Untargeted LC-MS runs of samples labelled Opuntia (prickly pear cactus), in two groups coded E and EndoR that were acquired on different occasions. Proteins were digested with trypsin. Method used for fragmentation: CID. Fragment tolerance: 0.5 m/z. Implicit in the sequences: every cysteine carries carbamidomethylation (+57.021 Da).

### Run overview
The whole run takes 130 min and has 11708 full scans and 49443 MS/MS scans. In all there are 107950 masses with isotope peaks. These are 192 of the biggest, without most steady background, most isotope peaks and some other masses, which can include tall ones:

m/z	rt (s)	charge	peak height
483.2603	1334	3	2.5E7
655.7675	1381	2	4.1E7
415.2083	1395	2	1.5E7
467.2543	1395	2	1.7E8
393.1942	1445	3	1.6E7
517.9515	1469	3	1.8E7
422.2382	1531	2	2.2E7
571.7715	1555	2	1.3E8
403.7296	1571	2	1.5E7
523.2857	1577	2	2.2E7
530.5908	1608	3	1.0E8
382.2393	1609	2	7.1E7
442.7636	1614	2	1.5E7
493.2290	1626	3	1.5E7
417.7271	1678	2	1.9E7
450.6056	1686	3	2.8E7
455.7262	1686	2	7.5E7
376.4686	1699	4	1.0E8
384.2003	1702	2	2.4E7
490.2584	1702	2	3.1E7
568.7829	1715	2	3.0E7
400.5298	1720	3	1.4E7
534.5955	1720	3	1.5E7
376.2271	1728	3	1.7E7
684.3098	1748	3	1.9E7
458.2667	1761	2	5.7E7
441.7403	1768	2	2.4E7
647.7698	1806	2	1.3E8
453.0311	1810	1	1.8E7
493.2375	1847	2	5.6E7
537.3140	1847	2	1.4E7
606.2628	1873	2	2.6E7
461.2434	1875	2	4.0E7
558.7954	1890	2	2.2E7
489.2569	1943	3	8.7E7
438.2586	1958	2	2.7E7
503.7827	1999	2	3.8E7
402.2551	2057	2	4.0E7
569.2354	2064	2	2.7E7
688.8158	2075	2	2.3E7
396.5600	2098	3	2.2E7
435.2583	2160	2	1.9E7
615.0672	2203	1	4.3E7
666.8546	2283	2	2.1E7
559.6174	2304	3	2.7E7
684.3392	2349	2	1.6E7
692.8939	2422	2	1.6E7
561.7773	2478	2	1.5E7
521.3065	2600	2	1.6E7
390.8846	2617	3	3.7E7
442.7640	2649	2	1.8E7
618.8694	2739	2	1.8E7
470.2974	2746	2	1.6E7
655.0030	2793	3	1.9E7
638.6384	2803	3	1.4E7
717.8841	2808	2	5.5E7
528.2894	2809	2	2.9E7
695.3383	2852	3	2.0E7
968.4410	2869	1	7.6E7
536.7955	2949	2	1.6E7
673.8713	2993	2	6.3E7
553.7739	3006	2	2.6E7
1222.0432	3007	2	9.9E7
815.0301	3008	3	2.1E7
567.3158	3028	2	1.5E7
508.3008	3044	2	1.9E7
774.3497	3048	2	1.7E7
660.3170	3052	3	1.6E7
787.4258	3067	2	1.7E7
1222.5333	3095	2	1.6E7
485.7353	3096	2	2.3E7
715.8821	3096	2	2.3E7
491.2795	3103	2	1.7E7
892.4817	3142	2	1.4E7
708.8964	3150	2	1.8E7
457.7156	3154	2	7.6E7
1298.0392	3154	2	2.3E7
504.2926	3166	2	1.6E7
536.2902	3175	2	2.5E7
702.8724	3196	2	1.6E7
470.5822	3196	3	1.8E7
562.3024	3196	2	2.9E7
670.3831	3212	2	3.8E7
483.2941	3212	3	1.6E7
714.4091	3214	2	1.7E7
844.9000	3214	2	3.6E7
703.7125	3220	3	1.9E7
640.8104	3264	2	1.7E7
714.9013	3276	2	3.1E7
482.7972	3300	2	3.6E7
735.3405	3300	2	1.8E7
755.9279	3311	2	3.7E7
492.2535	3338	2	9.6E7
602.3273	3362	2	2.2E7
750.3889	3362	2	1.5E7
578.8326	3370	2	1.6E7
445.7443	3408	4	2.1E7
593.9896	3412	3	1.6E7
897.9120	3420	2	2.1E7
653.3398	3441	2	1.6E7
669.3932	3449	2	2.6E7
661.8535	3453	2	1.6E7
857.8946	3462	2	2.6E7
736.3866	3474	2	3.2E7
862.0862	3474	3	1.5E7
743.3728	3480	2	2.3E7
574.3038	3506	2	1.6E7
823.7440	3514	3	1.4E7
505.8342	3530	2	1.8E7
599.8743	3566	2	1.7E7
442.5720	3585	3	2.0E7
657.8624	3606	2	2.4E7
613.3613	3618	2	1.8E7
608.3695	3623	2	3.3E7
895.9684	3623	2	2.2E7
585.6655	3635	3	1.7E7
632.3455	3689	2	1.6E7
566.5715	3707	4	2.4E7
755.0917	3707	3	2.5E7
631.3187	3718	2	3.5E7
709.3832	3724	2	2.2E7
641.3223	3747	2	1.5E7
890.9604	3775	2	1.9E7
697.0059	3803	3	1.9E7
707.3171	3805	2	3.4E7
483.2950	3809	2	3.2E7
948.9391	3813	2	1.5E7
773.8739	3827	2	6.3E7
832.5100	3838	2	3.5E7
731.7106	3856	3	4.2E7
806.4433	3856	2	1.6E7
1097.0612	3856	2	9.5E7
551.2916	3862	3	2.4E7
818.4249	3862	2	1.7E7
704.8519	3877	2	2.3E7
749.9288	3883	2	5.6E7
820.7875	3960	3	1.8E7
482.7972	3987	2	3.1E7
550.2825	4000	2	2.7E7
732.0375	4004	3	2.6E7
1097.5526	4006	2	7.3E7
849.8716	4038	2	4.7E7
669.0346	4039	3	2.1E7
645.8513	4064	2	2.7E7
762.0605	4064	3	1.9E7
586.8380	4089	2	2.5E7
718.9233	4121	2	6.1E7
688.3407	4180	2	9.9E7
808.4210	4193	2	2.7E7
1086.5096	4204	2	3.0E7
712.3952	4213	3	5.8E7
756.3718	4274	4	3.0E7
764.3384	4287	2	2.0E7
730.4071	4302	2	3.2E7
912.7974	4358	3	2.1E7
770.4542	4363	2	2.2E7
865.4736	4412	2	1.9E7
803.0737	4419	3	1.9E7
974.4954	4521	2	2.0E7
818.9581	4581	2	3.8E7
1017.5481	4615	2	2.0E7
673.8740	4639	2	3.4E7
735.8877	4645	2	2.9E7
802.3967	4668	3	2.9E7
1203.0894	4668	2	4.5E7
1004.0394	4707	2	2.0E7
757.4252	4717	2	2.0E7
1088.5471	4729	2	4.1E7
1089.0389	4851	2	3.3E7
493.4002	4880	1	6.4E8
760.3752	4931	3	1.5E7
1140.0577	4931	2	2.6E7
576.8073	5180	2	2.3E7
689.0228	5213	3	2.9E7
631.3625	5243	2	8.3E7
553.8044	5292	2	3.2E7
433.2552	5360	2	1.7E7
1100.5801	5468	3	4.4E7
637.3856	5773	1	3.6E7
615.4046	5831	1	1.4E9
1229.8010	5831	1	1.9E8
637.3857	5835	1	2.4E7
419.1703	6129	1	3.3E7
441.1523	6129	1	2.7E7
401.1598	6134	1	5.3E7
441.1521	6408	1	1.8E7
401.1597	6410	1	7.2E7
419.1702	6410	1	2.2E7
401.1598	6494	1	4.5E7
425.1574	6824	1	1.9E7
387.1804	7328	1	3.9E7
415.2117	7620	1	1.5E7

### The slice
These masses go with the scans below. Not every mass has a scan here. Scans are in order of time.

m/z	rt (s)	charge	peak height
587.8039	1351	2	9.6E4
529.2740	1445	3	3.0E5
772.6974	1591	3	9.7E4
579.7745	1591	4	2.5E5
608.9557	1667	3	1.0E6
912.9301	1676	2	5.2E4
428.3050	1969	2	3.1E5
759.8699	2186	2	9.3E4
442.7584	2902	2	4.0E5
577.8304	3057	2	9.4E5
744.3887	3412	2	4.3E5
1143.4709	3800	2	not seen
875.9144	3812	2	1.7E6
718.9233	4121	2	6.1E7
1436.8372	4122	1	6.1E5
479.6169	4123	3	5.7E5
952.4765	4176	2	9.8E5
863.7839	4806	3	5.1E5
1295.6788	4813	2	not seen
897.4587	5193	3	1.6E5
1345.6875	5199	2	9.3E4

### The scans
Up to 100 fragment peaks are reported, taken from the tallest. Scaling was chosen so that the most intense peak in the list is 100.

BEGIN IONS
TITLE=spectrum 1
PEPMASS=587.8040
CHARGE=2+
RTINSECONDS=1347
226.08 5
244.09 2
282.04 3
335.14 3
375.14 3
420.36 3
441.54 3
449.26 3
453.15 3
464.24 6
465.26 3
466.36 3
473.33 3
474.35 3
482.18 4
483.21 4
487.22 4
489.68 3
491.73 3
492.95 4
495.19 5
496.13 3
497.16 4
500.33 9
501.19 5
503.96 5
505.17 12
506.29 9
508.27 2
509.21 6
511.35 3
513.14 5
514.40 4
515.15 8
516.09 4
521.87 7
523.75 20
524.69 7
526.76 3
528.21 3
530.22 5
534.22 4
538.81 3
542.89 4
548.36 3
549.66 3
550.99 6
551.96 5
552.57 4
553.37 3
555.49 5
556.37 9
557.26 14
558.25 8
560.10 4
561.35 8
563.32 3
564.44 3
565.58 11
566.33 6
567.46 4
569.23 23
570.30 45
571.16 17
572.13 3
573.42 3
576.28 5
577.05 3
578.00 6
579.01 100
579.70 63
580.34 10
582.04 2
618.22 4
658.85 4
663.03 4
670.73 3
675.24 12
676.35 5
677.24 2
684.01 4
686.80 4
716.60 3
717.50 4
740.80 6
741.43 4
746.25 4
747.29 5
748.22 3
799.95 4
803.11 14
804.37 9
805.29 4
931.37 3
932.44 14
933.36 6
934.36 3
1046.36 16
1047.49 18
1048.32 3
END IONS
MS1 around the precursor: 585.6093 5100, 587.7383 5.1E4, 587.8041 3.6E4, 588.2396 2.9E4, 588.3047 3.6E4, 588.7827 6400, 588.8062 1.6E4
Sequence: KN(+0.98)GAQGIGLCR
Match confidence: 55%
Competing matches: KNGAQ(+0.98)GIGLCR 40%
The peaks do not settle the modification site.
Identified fragments under the best match: 579.01 -> precursor-18^2, 579.70 -> precursor-17^2, 523.75 -> y10^2, 1046.36 -> y10, 803.11 -> y7, 557.26 -> b6, 675.24 -> y6, 505.17 -> y4, 500.33 -> b5, 226.08 -> b2-18, 676.35 -> y6+i, 482.18 -> b5-18, 618.22 -> y5, 931.37 -> y9, 335.14 -> y2, 244.09 -> b2

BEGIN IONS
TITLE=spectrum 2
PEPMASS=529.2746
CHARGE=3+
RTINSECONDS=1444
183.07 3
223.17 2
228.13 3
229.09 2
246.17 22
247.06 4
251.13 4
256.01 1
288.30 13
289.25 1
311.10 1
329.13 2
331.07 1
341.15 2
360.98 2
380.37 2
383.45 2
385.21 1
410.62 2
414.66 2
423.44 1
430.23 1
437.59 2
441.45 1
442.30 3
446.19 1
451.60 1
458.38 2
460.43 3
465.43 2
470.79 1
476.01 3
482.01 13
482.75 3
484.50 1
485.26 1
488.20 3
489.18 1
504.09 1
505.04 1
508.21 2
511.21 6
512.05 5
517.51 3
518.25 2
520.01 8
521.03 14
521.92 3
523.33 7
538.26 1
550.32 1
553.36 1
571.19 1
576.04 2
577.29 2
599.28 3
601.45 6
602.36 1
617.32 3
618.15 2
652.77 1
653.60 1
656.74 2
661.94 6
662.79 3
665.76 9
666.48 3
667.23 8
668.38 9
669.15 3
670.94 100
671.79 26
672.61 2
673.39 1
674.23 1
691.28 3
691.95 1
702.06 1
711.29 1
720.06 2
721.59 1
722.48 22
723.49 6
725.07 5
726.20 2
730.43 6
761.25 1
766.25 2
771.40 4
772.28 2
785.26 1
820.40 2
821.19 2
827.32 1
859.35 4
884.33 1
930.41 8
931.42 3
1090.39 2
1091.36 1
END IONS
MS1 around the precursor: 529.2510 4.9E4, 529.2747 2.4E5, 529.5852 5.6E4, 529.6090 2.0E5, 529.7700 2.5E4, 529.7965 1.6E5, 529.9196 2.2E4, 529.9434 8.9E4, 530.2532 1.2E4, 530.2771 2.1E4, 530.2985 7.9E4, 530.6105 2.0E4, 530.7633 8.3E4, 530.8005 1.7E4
Sequence: HLTSIDVEDSKDVK
Match confidence: 99%
Identified fragments: 670.94 -> b12^2, 246.17 -> y2, 668.38 -> y12^2, 667.23 -> b6, 725.07 -> y13^2, 251.13 -> b2, 228.13 -> y2-18, 460.43 -> y8^2, 691.28 -> y6, 820.40 -> y7

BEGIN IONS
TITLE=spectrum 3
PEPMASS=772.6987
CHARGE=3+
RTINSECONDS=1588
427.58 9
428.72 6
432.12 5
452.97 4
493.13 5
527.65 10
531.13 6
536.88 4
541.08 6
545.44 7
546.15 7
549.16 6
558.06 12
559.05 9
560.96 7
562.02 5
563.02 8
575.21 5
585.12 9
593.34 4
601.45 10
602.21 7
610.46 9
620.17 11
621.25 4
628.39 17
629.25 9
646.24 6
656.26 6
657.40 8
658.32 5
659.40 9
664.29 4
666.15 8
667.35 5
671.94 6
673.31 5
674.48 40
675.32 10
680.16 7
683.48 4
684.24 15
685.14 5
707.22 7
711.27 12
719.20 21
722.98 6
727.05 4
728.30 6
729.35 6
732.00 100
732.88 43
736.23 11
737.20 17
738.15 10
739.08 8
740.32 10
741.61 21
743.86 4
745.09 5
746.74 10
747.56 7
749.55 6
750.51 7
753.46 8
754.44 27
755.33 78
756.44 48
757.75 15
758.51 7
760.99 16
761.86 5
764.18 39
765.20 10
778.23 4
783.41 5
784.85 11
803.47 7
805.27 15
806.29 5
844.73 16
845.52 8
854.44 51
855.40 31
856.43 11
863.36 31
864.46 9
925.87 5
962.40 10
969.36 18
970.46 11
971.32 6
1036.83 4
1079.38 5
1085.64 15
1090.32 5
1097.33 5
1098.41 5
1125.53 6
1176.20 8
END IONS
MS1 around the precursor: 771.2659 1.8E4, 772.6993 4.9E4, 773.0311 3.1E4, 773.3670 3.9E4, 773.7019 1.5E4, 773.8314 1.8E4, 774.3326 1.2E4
Sequence: GASHISHDPSTEQDPEPVDAVK
Match confidence: 99%
Identified fragments: 732.00 -> b14^2, 854.44 -> y8, 674.48 -> b13^2, 855.40 -> y8+i, 969.36 -> y9, 628.39 -> y6, 844.73 -> b16^2, 805.27 -> b8, 1085.64 -> b21^2 or y20-18^2, 970.46 -> y9+i, 740.32 -> y7-17, 601.45 -> b12-18^2, 610.46 -> b12^2, 806.29 -> b8+i, 1090.32 -> b11, 432.12 -> y4

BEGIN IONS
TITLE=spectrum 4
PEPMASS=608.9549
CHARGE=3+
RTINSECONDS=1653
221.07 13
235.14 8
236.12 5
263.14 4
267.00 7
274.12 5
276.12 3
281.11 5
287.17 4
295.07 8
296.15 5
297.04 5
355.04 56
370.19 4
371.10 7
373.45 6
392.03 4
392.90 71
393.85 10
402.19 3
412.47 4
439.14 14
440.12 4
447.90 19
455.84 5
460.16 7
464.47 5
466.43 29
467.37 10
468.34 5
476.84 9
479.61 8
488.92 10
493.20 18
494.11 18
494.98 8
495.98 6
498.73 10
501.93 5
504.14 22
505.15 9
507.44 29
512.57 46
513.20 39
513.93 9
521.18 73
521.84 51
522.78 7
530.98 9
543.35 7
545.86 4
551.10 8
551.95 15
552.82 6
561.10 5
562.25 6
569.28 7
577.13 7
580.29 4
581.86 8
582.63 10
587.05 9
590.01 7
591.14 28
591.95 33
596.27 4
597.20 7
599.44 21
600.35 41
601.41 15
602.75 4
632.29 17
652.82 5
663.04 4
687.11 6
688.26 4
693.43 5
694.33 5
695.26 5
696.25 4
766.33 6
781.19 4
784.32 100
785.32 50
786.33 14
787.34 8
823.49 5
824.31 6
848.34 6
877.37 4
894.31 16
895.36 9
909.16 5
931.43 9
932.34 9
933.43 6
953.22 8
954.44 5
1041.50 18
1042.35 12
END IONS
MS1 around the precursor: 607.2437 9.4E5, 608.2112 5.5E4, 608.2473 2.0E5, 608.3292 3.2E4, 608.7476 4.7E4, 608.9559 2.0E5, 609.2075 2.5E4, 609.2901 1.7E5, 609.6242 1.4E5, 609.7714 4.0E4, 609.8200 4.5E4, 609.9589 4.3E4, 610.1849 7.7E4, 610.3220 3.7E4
Sequence: LTHGGENNAFPSPSPDGK
Match confidence: 90%
Identified fragments: 784.32 -> y8, 521.18 -> b10^2, 392.90 -> y8^2, 355.04 -> b7^2, 785.32 -> y8+i, 600.35 -> y6, 466.43 -> y9^2 or b5, 447.90 -> b9^2, 1041.50 -> b10, 894.31 -> b9, 601.41 -> y6+i, 1042.35 -> b10+i, 931.43 -> y9, 895.36 -> b9+i, 501.93 -> y10^2, 823.49 -> b8

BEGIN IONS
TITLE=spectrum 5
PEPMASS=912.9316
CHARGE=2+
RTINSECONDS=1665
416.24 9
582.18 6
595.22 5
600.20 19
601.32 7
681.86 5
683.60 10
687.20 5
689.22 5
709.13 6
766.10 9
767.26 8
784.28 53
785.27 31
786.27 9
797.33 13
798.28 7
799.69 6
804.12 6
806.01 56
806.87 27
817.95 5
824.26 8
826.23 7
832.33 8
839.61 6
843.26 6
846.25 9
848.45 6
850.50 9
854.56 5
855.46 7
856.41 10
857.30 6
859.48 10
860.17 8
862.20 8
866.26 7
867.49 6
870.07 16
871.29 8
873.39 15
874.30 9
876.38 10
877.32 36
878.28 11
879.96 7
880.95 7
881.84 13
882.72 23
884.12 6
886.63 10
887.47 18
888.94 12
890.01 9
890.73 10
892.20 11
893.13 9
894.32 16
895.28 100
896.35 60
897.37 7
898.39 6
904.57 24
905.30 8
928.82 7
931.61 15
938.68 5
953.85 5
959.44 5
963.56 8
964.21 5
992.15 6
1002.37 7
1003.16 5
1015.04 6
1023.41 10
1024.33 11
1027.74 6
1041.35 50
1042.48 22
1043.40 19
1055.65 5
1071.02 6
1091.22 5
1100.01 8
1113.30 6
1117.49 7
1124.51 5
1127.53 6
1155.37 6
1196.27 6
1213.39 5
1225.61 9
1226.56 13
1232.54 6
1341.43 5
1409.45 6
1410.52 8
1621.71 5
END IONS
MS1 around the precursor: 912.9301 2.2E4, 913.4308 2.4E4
The same neutral mass as scan 4, at another charge and at about the same time. Shared peaks include that scan's b9, b10, y6 and y8.
Sequence: LTHGGENNAFPSPSPDGK
Match confidence: 99%
Identified fragments: 806.01 -> y16^2, 784.28 -> y8, 1041.35 -> b10, 877.32 -> b9-17, 785.27 -> y8+i, 1042.48 -> b10+i, 600.20 -> y6, 894.32 -> b9, 1024.33 -> b10-17, 878.28 -> b9-17+i, 856.41 -> y17^2, 1023.41 -> b10-18, 876.38 -> b9-18, 416.24 -> y4, 1225.61 -> b12, 1002.37 -> y10, 601.32 -> y6+i, 582.18 -> y6-18, 1409.45 -> b14, 687.20 -> y7, 595.22 -> b6, 1621.71 -> b16, 1213.39 -> y12-17, 1341.43 -> y13-18

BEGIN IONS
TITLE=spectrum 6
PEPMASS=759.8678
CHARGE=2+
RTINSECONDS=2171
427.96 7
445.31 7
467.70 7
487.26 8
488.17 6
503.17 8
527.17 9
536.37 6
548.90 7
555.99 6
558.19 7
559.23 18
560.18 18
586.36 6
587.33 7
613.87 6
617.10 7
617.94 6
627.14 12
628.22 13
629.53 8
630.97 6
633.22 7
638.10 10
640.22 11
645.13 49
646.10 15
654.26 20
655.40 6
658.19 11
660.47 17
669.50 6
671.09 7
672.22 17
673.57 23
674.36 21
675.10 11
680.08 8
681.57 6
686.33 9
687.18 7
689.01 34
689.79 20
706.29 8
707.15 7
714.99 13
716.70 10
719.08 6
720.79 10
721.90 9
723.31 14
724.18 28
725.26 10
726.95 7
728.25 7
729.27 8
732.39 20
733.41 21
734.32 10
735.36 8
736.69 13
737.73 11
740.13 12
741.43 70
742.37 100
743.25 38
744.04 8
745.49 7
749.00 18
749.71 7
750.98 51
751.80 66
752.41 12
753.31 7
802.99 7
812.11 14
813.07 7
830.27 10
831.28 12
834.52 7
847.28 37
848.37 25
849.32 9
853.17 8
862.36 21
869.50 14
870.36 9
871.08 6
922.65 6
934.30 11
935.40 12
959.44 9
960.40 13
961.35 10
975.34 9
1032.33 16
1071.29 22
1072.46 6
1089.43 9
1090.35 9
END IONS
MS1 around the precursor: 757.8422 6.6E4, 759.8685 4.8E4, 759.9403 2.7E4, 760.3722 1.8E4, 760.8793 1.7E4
Sequence: AATGEEISAEDLGGAK
Match confidence: 99%
Identified fragments: 751.80 -> precursor-17^2, 750.98 -> precursor-18^2, 847.28 -> y9, 689.01 -> y14^2 or y7, 848.37 -> y9+i, 654.26 -> b7-18, 559.23 -> b6, 672.22 -> b7, 960.40 -> y10, 961.35 -> y10+i, 830.27 -> b9, 959.44 -> b10, 1089.43 -> y11, 445.31 -> y5, 655.40 -> b7-18+i

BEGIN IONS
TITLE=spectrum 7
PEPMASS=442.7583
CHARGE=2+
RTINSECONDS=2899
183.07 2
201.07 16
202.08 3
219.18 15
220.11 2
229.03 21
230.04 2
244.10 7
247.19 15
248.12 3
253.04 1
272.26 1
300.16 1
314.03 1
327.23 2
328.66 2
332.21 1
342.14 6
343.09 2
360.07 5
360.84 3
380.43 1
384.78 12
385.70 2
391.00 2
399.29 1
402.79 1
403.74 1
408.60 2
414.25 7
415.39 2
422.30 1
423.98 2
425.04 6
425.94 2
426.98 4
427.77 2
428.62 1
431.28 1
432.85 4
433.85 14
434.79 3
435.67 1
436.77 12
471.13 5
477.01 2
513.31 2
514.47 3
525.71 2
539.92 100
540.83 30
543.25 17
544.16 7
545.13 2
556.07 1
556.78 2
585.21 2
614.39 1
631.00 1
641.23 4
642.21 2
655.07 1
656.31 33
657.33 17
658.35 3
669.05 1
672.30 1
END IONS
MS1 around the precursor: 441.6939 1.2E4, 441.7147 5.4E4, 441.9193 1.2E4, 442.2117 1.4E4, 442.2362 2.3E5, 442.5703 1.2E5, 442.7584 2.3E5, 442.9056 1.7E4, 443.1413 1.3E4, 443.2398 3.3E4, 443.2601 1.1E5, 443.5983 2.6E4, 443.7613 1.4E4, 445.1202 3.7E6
Sequence: DLIEGLPK
Match confidence: 65%
Identified fragments: 656.31 -> y6, 229.03 -> b2, 543.25 -> y5, 657.33 -> y6+i, 201.07 -> a2, 433.85 -> precursor-18^2, 414.25 -> y4, 544.16 -> y5+i, 244.10 -> y2, 342.14 -> b3, 471.13 -> b4, 641.23 -> b6, 415.39 -> y4+i, 642.21 -> b6+i, 328.66 -> y6^2

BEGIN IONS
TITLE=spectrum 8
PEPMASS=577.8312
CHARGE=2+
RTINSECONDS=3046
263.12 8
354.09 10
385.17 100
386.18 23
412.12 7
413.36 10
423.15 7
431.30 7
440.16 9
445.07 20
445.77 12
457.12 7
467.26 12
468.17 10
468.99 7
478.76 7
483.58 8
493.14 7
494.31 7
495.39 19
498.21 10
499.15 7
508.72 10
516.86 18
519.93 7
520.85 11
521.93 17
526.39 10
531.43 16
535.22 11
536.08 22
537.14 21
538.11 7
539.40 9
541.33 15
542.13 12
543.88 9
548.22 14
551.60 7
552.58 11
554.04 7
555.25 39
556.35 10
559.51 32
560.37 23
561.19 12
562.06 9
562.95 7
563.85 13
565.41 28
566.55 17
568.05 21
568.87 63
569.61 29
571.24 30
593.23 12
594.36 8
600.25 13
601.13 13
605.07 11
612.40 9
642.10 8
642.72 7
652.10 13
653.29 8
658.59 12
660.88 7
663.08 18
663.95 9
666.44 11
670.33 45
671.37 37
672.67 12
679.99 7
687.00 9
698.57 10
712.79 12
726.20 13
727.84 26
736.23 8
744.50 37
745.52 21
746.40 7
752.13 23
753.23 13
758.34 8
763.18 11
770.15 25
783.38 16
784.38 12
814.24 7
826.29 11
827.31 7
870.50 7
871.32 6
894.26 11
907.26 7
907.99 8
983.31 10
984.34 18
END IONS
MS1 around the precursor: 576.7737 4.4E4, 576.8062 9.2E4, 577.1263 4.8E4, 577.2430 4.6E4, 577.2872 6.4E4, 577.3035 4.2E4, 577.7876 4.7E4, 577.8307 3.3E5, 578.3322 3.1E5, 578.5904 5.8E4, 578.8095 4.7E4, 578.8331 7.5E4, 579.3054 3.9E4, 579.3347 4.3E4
Sequence: LGGGSLDGLPLR
Match confidence: 99%
Identified fragments: 385.17 -> y3, 568.87 -> precursor-18^2, 670.33 -> y6, 555.25 -> y5, 386.18 -> y3+i, 783.38 -> y7, 600.25 -> b7, 556.35 -> y5+i, 354.09 -> b5-18, 498.21 -> y4, 870.50 -> y8

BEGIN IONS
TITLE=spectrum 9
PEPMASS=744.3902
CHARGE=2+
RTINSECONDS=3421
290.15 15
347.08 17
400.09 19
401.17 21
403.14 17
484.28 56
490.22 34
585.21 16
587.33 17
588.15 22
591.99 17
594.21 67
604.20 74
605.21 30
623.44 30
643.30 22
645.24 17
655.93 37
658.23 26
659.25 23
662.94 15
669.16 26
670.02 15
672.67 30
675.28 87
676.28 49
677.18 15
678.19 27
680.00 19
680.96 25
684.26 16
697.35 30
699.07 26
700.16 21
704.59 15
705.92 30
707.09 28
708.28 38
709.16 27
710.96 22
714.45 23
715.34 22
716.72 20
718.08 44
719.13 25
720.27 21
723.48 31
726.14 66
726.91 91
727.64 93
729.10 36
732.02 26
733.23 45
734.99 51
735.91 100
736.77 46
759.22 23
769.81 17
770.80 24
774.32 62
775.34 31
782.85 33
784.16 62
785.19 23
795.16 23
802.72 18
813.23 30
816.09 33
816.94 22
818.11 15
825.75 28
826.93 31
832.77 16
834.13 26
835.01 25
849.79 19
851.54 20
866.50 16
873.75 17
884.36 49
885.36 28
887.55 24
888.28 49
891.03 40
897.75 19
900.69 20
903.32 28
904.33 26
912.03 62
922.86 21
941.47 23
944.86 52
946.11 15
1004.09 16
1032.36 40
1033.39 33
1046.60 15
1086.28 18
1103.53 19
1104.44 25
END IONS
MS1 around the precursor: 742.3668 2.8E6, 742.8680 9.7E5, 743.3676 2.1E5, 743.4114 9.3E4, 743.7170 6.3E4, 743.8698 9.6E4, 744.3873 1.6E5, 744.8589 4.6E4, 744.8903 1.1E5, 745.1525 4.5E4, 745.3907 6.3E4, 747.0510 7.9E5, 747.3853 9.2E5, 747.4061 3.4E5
Sequence: LGLTAEEVANSIDR
Match confidence: 99%
Identified fragments: 675.28 -> y6, 604.20 -> y5, 774.32 -> y7, 884.36 -> b9, 676.28 -> y6+i, 1032.36 -> y9, 490.22 -> y4, 775.34 -> y7+i, 605.21 -> y5+i, 903.32 -> y8, 658.23 -> y6-17, 1103.53 -> y10, 403.14 -> y3, 585.21 -> b6, 290.15 -> y2

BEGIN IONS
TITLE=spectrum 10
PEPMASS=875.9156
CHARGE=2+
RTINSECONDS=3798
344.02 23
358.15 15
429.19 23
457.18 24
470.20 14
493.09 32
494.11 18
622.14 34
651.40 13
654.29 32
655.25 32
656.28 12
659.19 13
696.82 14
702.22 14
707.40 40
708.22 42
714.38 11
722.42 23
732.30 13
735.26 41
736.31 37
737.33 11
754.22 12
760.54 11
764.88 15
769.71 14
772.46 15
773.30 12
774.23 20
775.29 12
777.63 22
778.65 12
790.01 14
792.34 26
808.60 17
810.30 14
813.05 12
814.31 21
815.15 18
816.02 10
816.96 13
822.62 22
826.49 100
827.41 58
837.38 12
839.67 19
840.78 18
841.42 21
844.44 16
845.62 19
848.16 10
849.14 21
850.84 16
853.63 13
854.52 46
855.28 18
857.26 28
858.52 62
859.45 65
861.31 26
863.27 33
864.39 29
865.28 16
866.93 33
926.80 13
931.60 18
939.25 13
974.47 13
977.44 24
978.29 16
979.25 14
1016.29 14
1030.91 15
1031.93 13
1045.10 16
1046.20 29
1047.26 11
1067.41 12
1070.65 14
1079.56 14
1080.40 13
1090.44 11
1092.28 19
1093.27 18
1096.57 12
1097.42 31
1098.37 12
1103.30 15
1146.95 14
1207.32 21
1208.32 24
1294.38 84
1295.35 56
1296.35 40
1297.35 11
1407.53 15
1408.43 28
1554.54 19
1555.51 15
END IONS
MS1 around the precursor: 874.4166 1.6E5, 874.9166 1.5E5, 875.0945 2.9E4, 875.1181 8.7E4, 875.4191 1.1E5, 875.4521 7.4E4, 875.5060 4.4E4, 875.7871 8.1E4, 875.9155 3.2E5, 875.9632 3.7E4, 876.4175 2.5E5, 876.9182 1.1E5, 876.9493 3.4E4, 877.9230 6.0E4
Sequence: VPFISDDLELECEGK
Match confidence: 70%
Competing matches: VPFISDDLEIECEGK 30%
The sequence fits with Ile and with Leu.
Identified fragments under the best match: 826.49 -> y14^2, 1294.38 -> y11, 1295.35 -> y11+i, 735.26 -> y6, 622.14 -> y5, 866.93 -> precursor-18^2, 493.09 -> y4, 977.44 -> y8, 457.18 -> b4, 429.19 -> a4, 344.02 -> b3, 1207.32 -> y10, 774.23 -> b7, 1554.54 -> y13, 1092.28 -> y9, 978.29 -> y8+i, 1407.53 -> y12, 1555.51 -> y13+i, 659.19 -> b6, 775.29 -> b7+i

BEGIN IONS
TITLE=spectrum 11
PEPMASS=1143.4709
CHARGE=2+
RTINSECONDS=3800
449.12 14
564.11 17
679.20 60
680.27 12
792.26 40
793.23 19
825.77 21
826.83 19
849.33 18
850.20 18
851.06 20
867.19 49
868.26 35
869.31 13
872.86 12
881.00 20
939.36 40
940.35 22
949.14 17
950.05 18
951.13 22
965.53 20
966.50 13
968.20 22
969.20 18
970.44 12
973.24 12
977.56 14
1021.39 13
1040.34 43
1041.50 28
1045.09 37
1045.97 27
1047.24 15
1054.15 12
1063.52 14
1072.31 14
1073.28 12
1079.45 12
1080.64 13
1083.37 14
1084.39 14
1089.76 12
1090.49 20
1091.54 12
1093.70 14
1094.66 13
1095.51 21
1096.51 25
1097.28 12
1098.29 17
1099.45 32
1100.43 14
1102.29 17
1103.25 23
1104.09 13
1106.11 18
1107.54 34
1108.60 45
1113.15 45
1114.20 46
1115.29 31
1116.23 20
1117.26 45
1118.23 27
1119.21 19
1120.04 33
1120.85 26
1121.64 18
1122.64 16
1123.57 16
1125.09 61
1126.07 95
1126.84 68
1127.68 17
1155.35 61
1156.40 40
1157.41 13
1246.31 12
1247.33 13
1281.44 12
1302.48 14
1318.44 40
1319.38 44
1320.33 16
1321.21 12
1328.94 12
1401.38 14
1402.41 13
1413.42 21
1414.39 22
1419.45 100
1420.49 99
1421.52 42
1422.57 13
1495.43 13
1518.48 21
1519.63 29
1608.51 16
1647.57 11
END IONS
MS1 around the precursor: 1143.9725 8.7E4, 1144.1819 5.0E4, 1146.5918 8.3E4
Sequence: CGDFCQVTYDTFIDDQSSK
Match confidence: 99%
Identified fragments: 1419.45 -> y12, 1420.49 -> y12+i, 1155.35 -> y10, 679.20 -> y6, 867.19 -> b7, 1040.34 -> y9, 792.26 -> y7, 939.36 -> y8, 1156.40 -> y10+i, 1318.44 -> y11, 868.26 -> b7+i, 1041.50 -> y9+i, 951.13 -> b8-17, 940.35 -> y8+i, 968.20 -> b8, 1518.48 -> y13, 793.23 -> y7+i, 850.20 -> b7-17, 564.11 -> y5, 449.12 -> y4, 977.56 -> y16^2, 1063.52 -> y18^2, 1246.31 -> b10, 680.27 -> y6+i

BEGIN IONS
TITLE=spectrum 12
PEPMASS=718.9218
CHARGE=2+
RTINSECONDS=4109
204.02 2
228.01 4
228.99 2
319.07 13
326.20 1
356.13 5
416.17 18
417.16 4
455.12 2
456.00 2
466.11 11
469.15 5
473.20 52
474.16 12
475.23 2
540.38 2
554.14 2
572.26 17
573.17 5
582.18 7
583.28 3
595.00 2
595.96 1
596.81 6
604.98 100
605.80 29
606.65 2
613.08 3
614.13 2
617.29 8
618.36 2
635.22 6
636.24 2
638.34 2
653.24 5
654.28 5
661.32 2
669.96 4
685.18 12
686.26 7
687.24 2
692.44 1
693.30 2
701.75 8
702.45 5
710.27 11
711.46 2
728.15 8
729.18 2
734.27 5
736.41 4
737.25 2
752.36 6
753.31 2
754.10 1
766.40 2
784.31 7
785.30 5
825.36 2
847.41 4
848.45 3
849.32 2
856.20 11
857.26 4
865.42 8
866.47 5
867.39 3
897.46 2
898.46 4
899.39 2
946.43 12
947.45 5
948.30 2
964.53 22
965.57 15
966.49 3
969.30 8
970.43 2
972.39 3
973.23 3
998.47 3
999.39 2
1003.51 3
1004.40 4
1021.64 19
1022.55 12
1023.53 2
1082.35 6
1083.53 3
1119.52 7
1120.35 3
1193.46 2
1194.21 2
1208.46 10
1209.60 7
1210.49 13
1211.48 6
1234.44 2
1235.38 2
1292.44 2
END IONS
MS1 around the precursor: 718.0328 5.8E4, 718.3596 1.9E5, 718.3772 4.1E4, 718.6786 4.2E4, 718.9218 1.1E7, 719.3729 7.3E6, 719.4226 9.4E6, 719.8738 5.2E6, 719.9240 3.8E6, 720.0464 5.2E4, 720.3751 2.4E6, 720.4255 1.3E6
Sequence: EVPLTLVLVGPDGK
Match confidence: 99%
Identified fragments: 604.98 -> y12^2, 473.20 -> y5, 964.53 -> b9, 1021.64 -> b10, 416.17 -> y4, 572.26 -> y6, 965.57 -> b9+i, 319.07 -> y3, 474.16 -> y5+i, 946.43 -> b9-18, 685.18 -> y7, 1022.55 -> b10+i, 1208.46 -> y12, 865.42 -> b8, 784.31 -> y8, 1209.60 -> y12+i, 635.22 -> b6-18, 752.36 -> b7, 866.47 -> b8+i, 947.45 -> b9-18+i, 573.17 -> y6+i, 785.30 -> y8+i, 653.24 -> b6, 417.16 -> y4+i, 847.41 -> b8-18, 1003.51 -> b10-18, 998.47 -> y10, 766.40 -> y8-18, 455.12 -> y5-18, 897.46 -> y9, 753.31 -> b7+i, 999.39 -> y10+i, 204.02 -> y2, 636.24 -> b6-18+i

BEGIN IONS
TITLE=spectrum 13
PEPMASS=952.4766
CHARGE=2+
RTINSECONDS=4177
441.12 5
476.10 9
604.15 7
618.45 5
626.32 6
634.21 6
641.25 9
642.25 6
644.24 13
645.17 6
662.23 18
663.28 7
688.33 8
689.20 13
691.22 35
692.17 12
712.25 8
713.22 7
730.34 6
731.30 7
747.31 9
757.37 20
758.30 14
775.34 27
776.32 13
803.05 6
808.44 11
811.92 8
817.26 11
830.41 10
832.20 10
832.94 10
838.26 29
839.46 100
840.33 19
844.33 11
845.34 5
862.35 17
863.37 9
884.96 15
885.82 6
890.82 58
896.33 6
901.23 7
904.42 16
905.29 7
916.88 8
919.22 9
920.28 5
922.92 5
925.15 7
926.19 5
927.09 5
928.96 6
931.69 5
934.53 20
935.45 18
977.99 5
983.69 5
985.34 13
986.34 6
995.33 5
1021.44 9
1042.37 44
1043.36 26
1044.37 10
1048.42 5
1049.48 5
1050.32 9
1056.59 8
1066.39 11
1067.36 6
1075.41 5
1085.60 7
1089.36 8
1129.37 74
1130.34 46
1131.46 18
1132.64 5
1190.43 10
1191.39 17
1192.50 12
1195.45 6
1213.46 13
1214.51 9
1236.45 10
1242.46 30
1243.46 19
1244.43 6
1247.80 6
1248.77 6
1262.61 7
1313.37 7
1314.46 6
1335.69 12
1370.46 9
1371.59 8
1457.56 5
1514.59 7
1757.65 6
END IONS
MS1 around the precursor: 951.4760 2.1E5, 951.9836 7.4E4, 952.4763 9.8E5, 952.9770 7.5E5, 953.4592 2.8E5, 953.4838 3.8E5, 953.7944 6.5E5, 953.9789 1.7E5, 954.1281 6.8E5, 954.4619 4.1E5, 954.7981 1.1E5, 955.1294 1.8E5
Sequence: IIYGSGAISGFFSQDDVK
Match confidence: 99%
Identified fragments: 839.46 -> y16^2, 1129.37 -> y10, 1130.34 -> y10+i, 1042.37 -> y9, 691.22 -> y6, 1242.46 -> y11, 838.26 -> y7, 775.34 -> b8, 1043.36 -> y9+i, 757.37 -> b8-18, 1243.46 -> y11+i, 662.23 -> b7, 862.35 -> b9, 985.34 -> y8, 644.24 -> b7-18, 1213.46 -> b12, 776.32 -> b8+i, 692.17 -> y6+i, 1066.39 -> b11, 844.33 -> b9-18, 830.41 -> y16-18^2, 1214.51 -> b12+i, 863.37 -> b9+i, 1370.46 -> y13, 747.31 -> a8, 476.10 -> y4, 1371.59 -> y13+i, 1514.59 -> y15, 663.28 -> b7+i, 604.15 -> y5, 1757.65 -> b17, 1195.45 -> b12-18, 986.34 -> y8+i, 634.21 -> a7, 1067.36 -> b11+i, 1457.56 -> y14, 1048.42 -> b11-18

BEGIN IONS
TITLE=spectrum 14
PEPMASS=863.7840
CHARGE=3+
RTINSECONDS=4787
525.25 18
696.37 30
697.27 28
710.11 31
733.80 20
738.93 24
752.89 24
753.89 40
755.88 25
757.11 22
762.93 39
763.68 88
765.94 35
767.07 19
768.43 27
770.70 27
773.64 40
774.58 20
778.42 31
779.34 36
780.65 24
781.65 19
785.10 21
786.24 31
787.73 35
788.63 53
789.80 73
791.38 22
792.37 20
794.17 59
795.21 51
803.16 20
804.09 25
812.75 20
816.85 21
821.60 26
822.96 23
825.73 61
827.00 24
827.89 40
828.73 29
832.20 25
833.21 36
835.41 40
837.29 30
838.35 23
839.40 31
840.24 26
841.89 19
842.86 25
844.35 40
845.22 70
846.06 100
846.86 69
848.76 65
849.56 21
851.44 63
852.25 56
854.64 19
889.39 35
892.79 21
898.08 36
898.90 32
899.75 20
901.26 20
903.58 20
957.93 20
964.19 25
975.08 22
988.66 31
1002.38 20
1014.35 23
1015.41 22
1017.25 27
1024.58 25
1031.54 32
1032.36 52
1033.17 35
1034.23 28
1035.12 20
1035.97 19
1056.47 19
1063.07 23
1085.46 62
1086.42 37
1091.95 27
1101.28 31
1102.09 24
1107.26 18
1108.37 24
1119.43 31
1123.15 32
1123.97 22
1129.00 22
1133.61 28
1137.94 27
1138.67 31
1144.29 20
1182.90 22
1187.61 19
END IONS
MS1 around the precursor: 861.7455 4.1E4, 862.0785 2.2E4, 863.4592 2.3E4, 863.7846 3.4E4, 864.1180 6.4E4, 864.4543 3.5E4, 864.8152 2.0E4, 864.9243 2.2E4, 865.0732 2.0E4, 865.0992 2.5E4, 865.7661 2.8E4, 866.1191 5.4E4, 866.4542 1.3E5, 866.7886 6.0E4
Sequence: DIYSALNAVSGHYISFGPTAPIPAK
Match confidence: 99%
Identified fragments: 851.44 -> y9, 1085.46 -> y11, 794.17 -> y8, 1086.42 -> y11+i, 778.42 -> y15^2, 696.37 -> b13^2, 1137.94 -> b22^2, 964.19 -> y19^2, 752.89 -> b14^2, 525.25 -> y5

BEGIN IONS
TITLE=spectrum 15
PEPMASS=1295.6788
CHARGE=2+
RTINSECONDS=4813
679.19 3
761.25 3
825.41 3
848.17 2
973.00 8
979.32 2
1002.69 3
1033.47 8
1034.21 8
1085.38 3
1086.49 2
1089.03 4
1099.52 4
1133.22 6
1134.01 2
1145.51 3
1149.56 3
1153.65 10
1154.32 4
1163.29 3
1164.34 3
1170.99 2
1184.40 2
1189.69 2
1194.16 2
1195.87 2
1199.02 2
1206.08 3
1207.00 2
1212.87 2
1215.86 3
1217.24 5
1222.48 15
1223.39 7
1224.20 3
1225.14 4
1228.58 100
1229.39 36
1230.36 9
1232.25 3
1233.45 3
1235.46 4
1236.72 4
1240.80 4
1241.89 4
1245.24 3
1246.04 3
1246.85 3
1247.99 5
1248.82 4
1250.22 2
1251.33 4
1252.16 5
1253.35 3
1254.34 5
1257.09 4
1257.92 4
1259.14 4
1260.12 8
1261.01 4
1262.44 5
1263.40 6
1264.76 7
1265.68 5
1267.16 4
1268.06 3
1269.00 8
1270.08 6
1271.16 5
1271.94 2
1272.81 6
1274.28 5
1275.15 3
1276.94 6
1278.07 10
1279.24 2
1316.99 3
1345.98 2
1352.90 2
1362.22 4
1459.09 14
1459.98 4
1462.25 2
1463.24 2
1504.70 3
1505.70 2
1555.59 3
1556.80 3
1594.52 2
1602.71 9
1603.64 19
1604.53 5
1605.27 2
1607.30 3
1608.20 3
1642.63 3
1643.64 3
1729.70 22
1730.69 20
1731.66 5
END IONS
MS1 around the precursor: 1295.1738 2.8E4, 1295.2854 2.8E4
Sequence: no confident match

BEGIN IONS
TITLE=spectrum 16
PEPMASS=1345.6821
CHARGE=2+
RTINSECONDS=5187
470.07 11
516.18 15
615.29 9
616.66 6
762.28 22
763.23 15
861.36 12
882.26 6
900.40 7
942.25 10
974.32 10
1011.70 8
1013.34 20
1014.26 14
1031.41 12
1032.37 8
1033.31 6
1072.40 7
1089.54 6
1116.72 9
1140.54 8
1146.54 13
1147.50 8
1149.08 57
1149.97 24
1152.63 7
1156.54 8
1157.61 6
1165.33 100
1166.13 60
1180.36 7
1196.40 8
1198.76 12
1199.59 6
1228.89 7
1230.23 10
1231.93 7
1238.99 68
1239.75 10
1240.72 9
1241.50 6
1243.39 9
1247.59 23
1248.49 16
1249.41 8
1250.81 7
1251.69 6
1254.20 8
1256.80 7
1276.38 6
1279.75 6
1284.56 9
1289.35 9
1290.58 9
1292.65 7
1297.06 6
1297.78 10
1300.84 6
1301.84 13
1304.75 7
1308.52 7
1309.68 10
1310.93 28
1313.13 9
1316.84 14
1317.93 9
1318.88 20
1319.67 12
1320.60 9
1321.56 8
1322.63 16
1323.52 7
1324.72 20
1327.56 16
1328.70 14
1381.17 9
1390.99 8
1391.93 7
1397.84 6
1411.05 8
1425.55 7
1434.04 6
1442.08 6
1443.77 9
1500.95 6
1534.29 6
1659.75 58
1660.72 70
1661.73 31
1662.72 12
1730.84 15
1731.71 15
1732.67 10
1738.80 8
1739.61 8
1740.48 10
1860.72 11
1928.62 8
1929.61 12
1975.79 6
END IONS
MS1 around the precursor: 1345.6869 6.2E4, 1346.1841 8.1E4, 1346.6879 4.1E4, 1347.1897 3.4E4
Sequence: ITFPGEADEAPDTVTGDIVFVLQQK
Match confidence: 99%
Identified fragments: 1165.33 -> y22^2, 1660.72 -> y15+i, 1238.99 -> y23^2, 1659.75 -> y15, 1247.59 -> y11, 762.28 -> y6, 1013.34 -> b10-18, 1248.49 -> y11+i, 1731.71 -> y16+i, 516.18 -> y4 or b5, 1730.84 -> y16, 1014.26 -> b10-18+i, 1146.54 -> y10, 861.36 -> y7, 1031.41 -> b10, 942.25 -> b9-18, 615.29 -> y5, 1243.39 -> b12, 1116.72 -> y21^2, 1147.50 -> y10+i, 1032.37 -> b10+i, 1425.55 -> b14-18, 1089.54 -> y9

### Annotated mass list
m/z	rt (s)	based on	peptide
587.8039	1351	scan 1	KN(+0.98)GAQGIGLCR (site uncertain)
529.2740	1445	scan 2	HLTSIDVEDSKDVK
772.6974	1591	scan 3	GASHISHDPSTEQDPEPVDAVK
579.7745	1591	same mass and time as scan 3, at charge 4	GASHISHDPSTEQDPEPVDAVK
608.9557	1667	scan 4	LTHGGENNAFPSPSPDGK
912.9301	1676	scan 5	LTHGGENNAFPSPSPDGK
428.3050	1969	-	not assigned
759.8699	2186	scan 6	AATGEEISAEDLGGAK
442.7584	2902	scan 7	DLIEGLPK (uncertain)
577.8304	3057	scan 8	LGGGSLDGLPLR
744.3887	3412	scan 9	LGLTAEEVANSIDR
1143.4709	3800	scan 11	CGDFCQVTYDTFIDDQSSK
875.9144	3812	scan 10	VPFISDDLELECEGK (I or L uncertain)
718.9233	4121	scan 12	EVPLTLVLVGPDGK
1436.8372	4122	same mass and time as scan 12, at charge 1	EVPLTLVLVGPDGK
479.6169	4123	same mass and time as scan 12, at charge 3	EVPLTLVLVGPDGK
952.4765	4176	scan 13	IIYGSGAISGFFSQDDVK
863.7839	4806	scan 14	DIYSALNAVSGHYISFGPTAPIPAK
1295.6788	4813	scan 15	not assigned
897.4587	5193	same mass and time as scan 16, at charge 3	ITFPGEADEAPDTVTGDIVFVLQQK
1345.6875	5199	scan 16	ITFPGEADEAPDTVTGDIVFVLQQK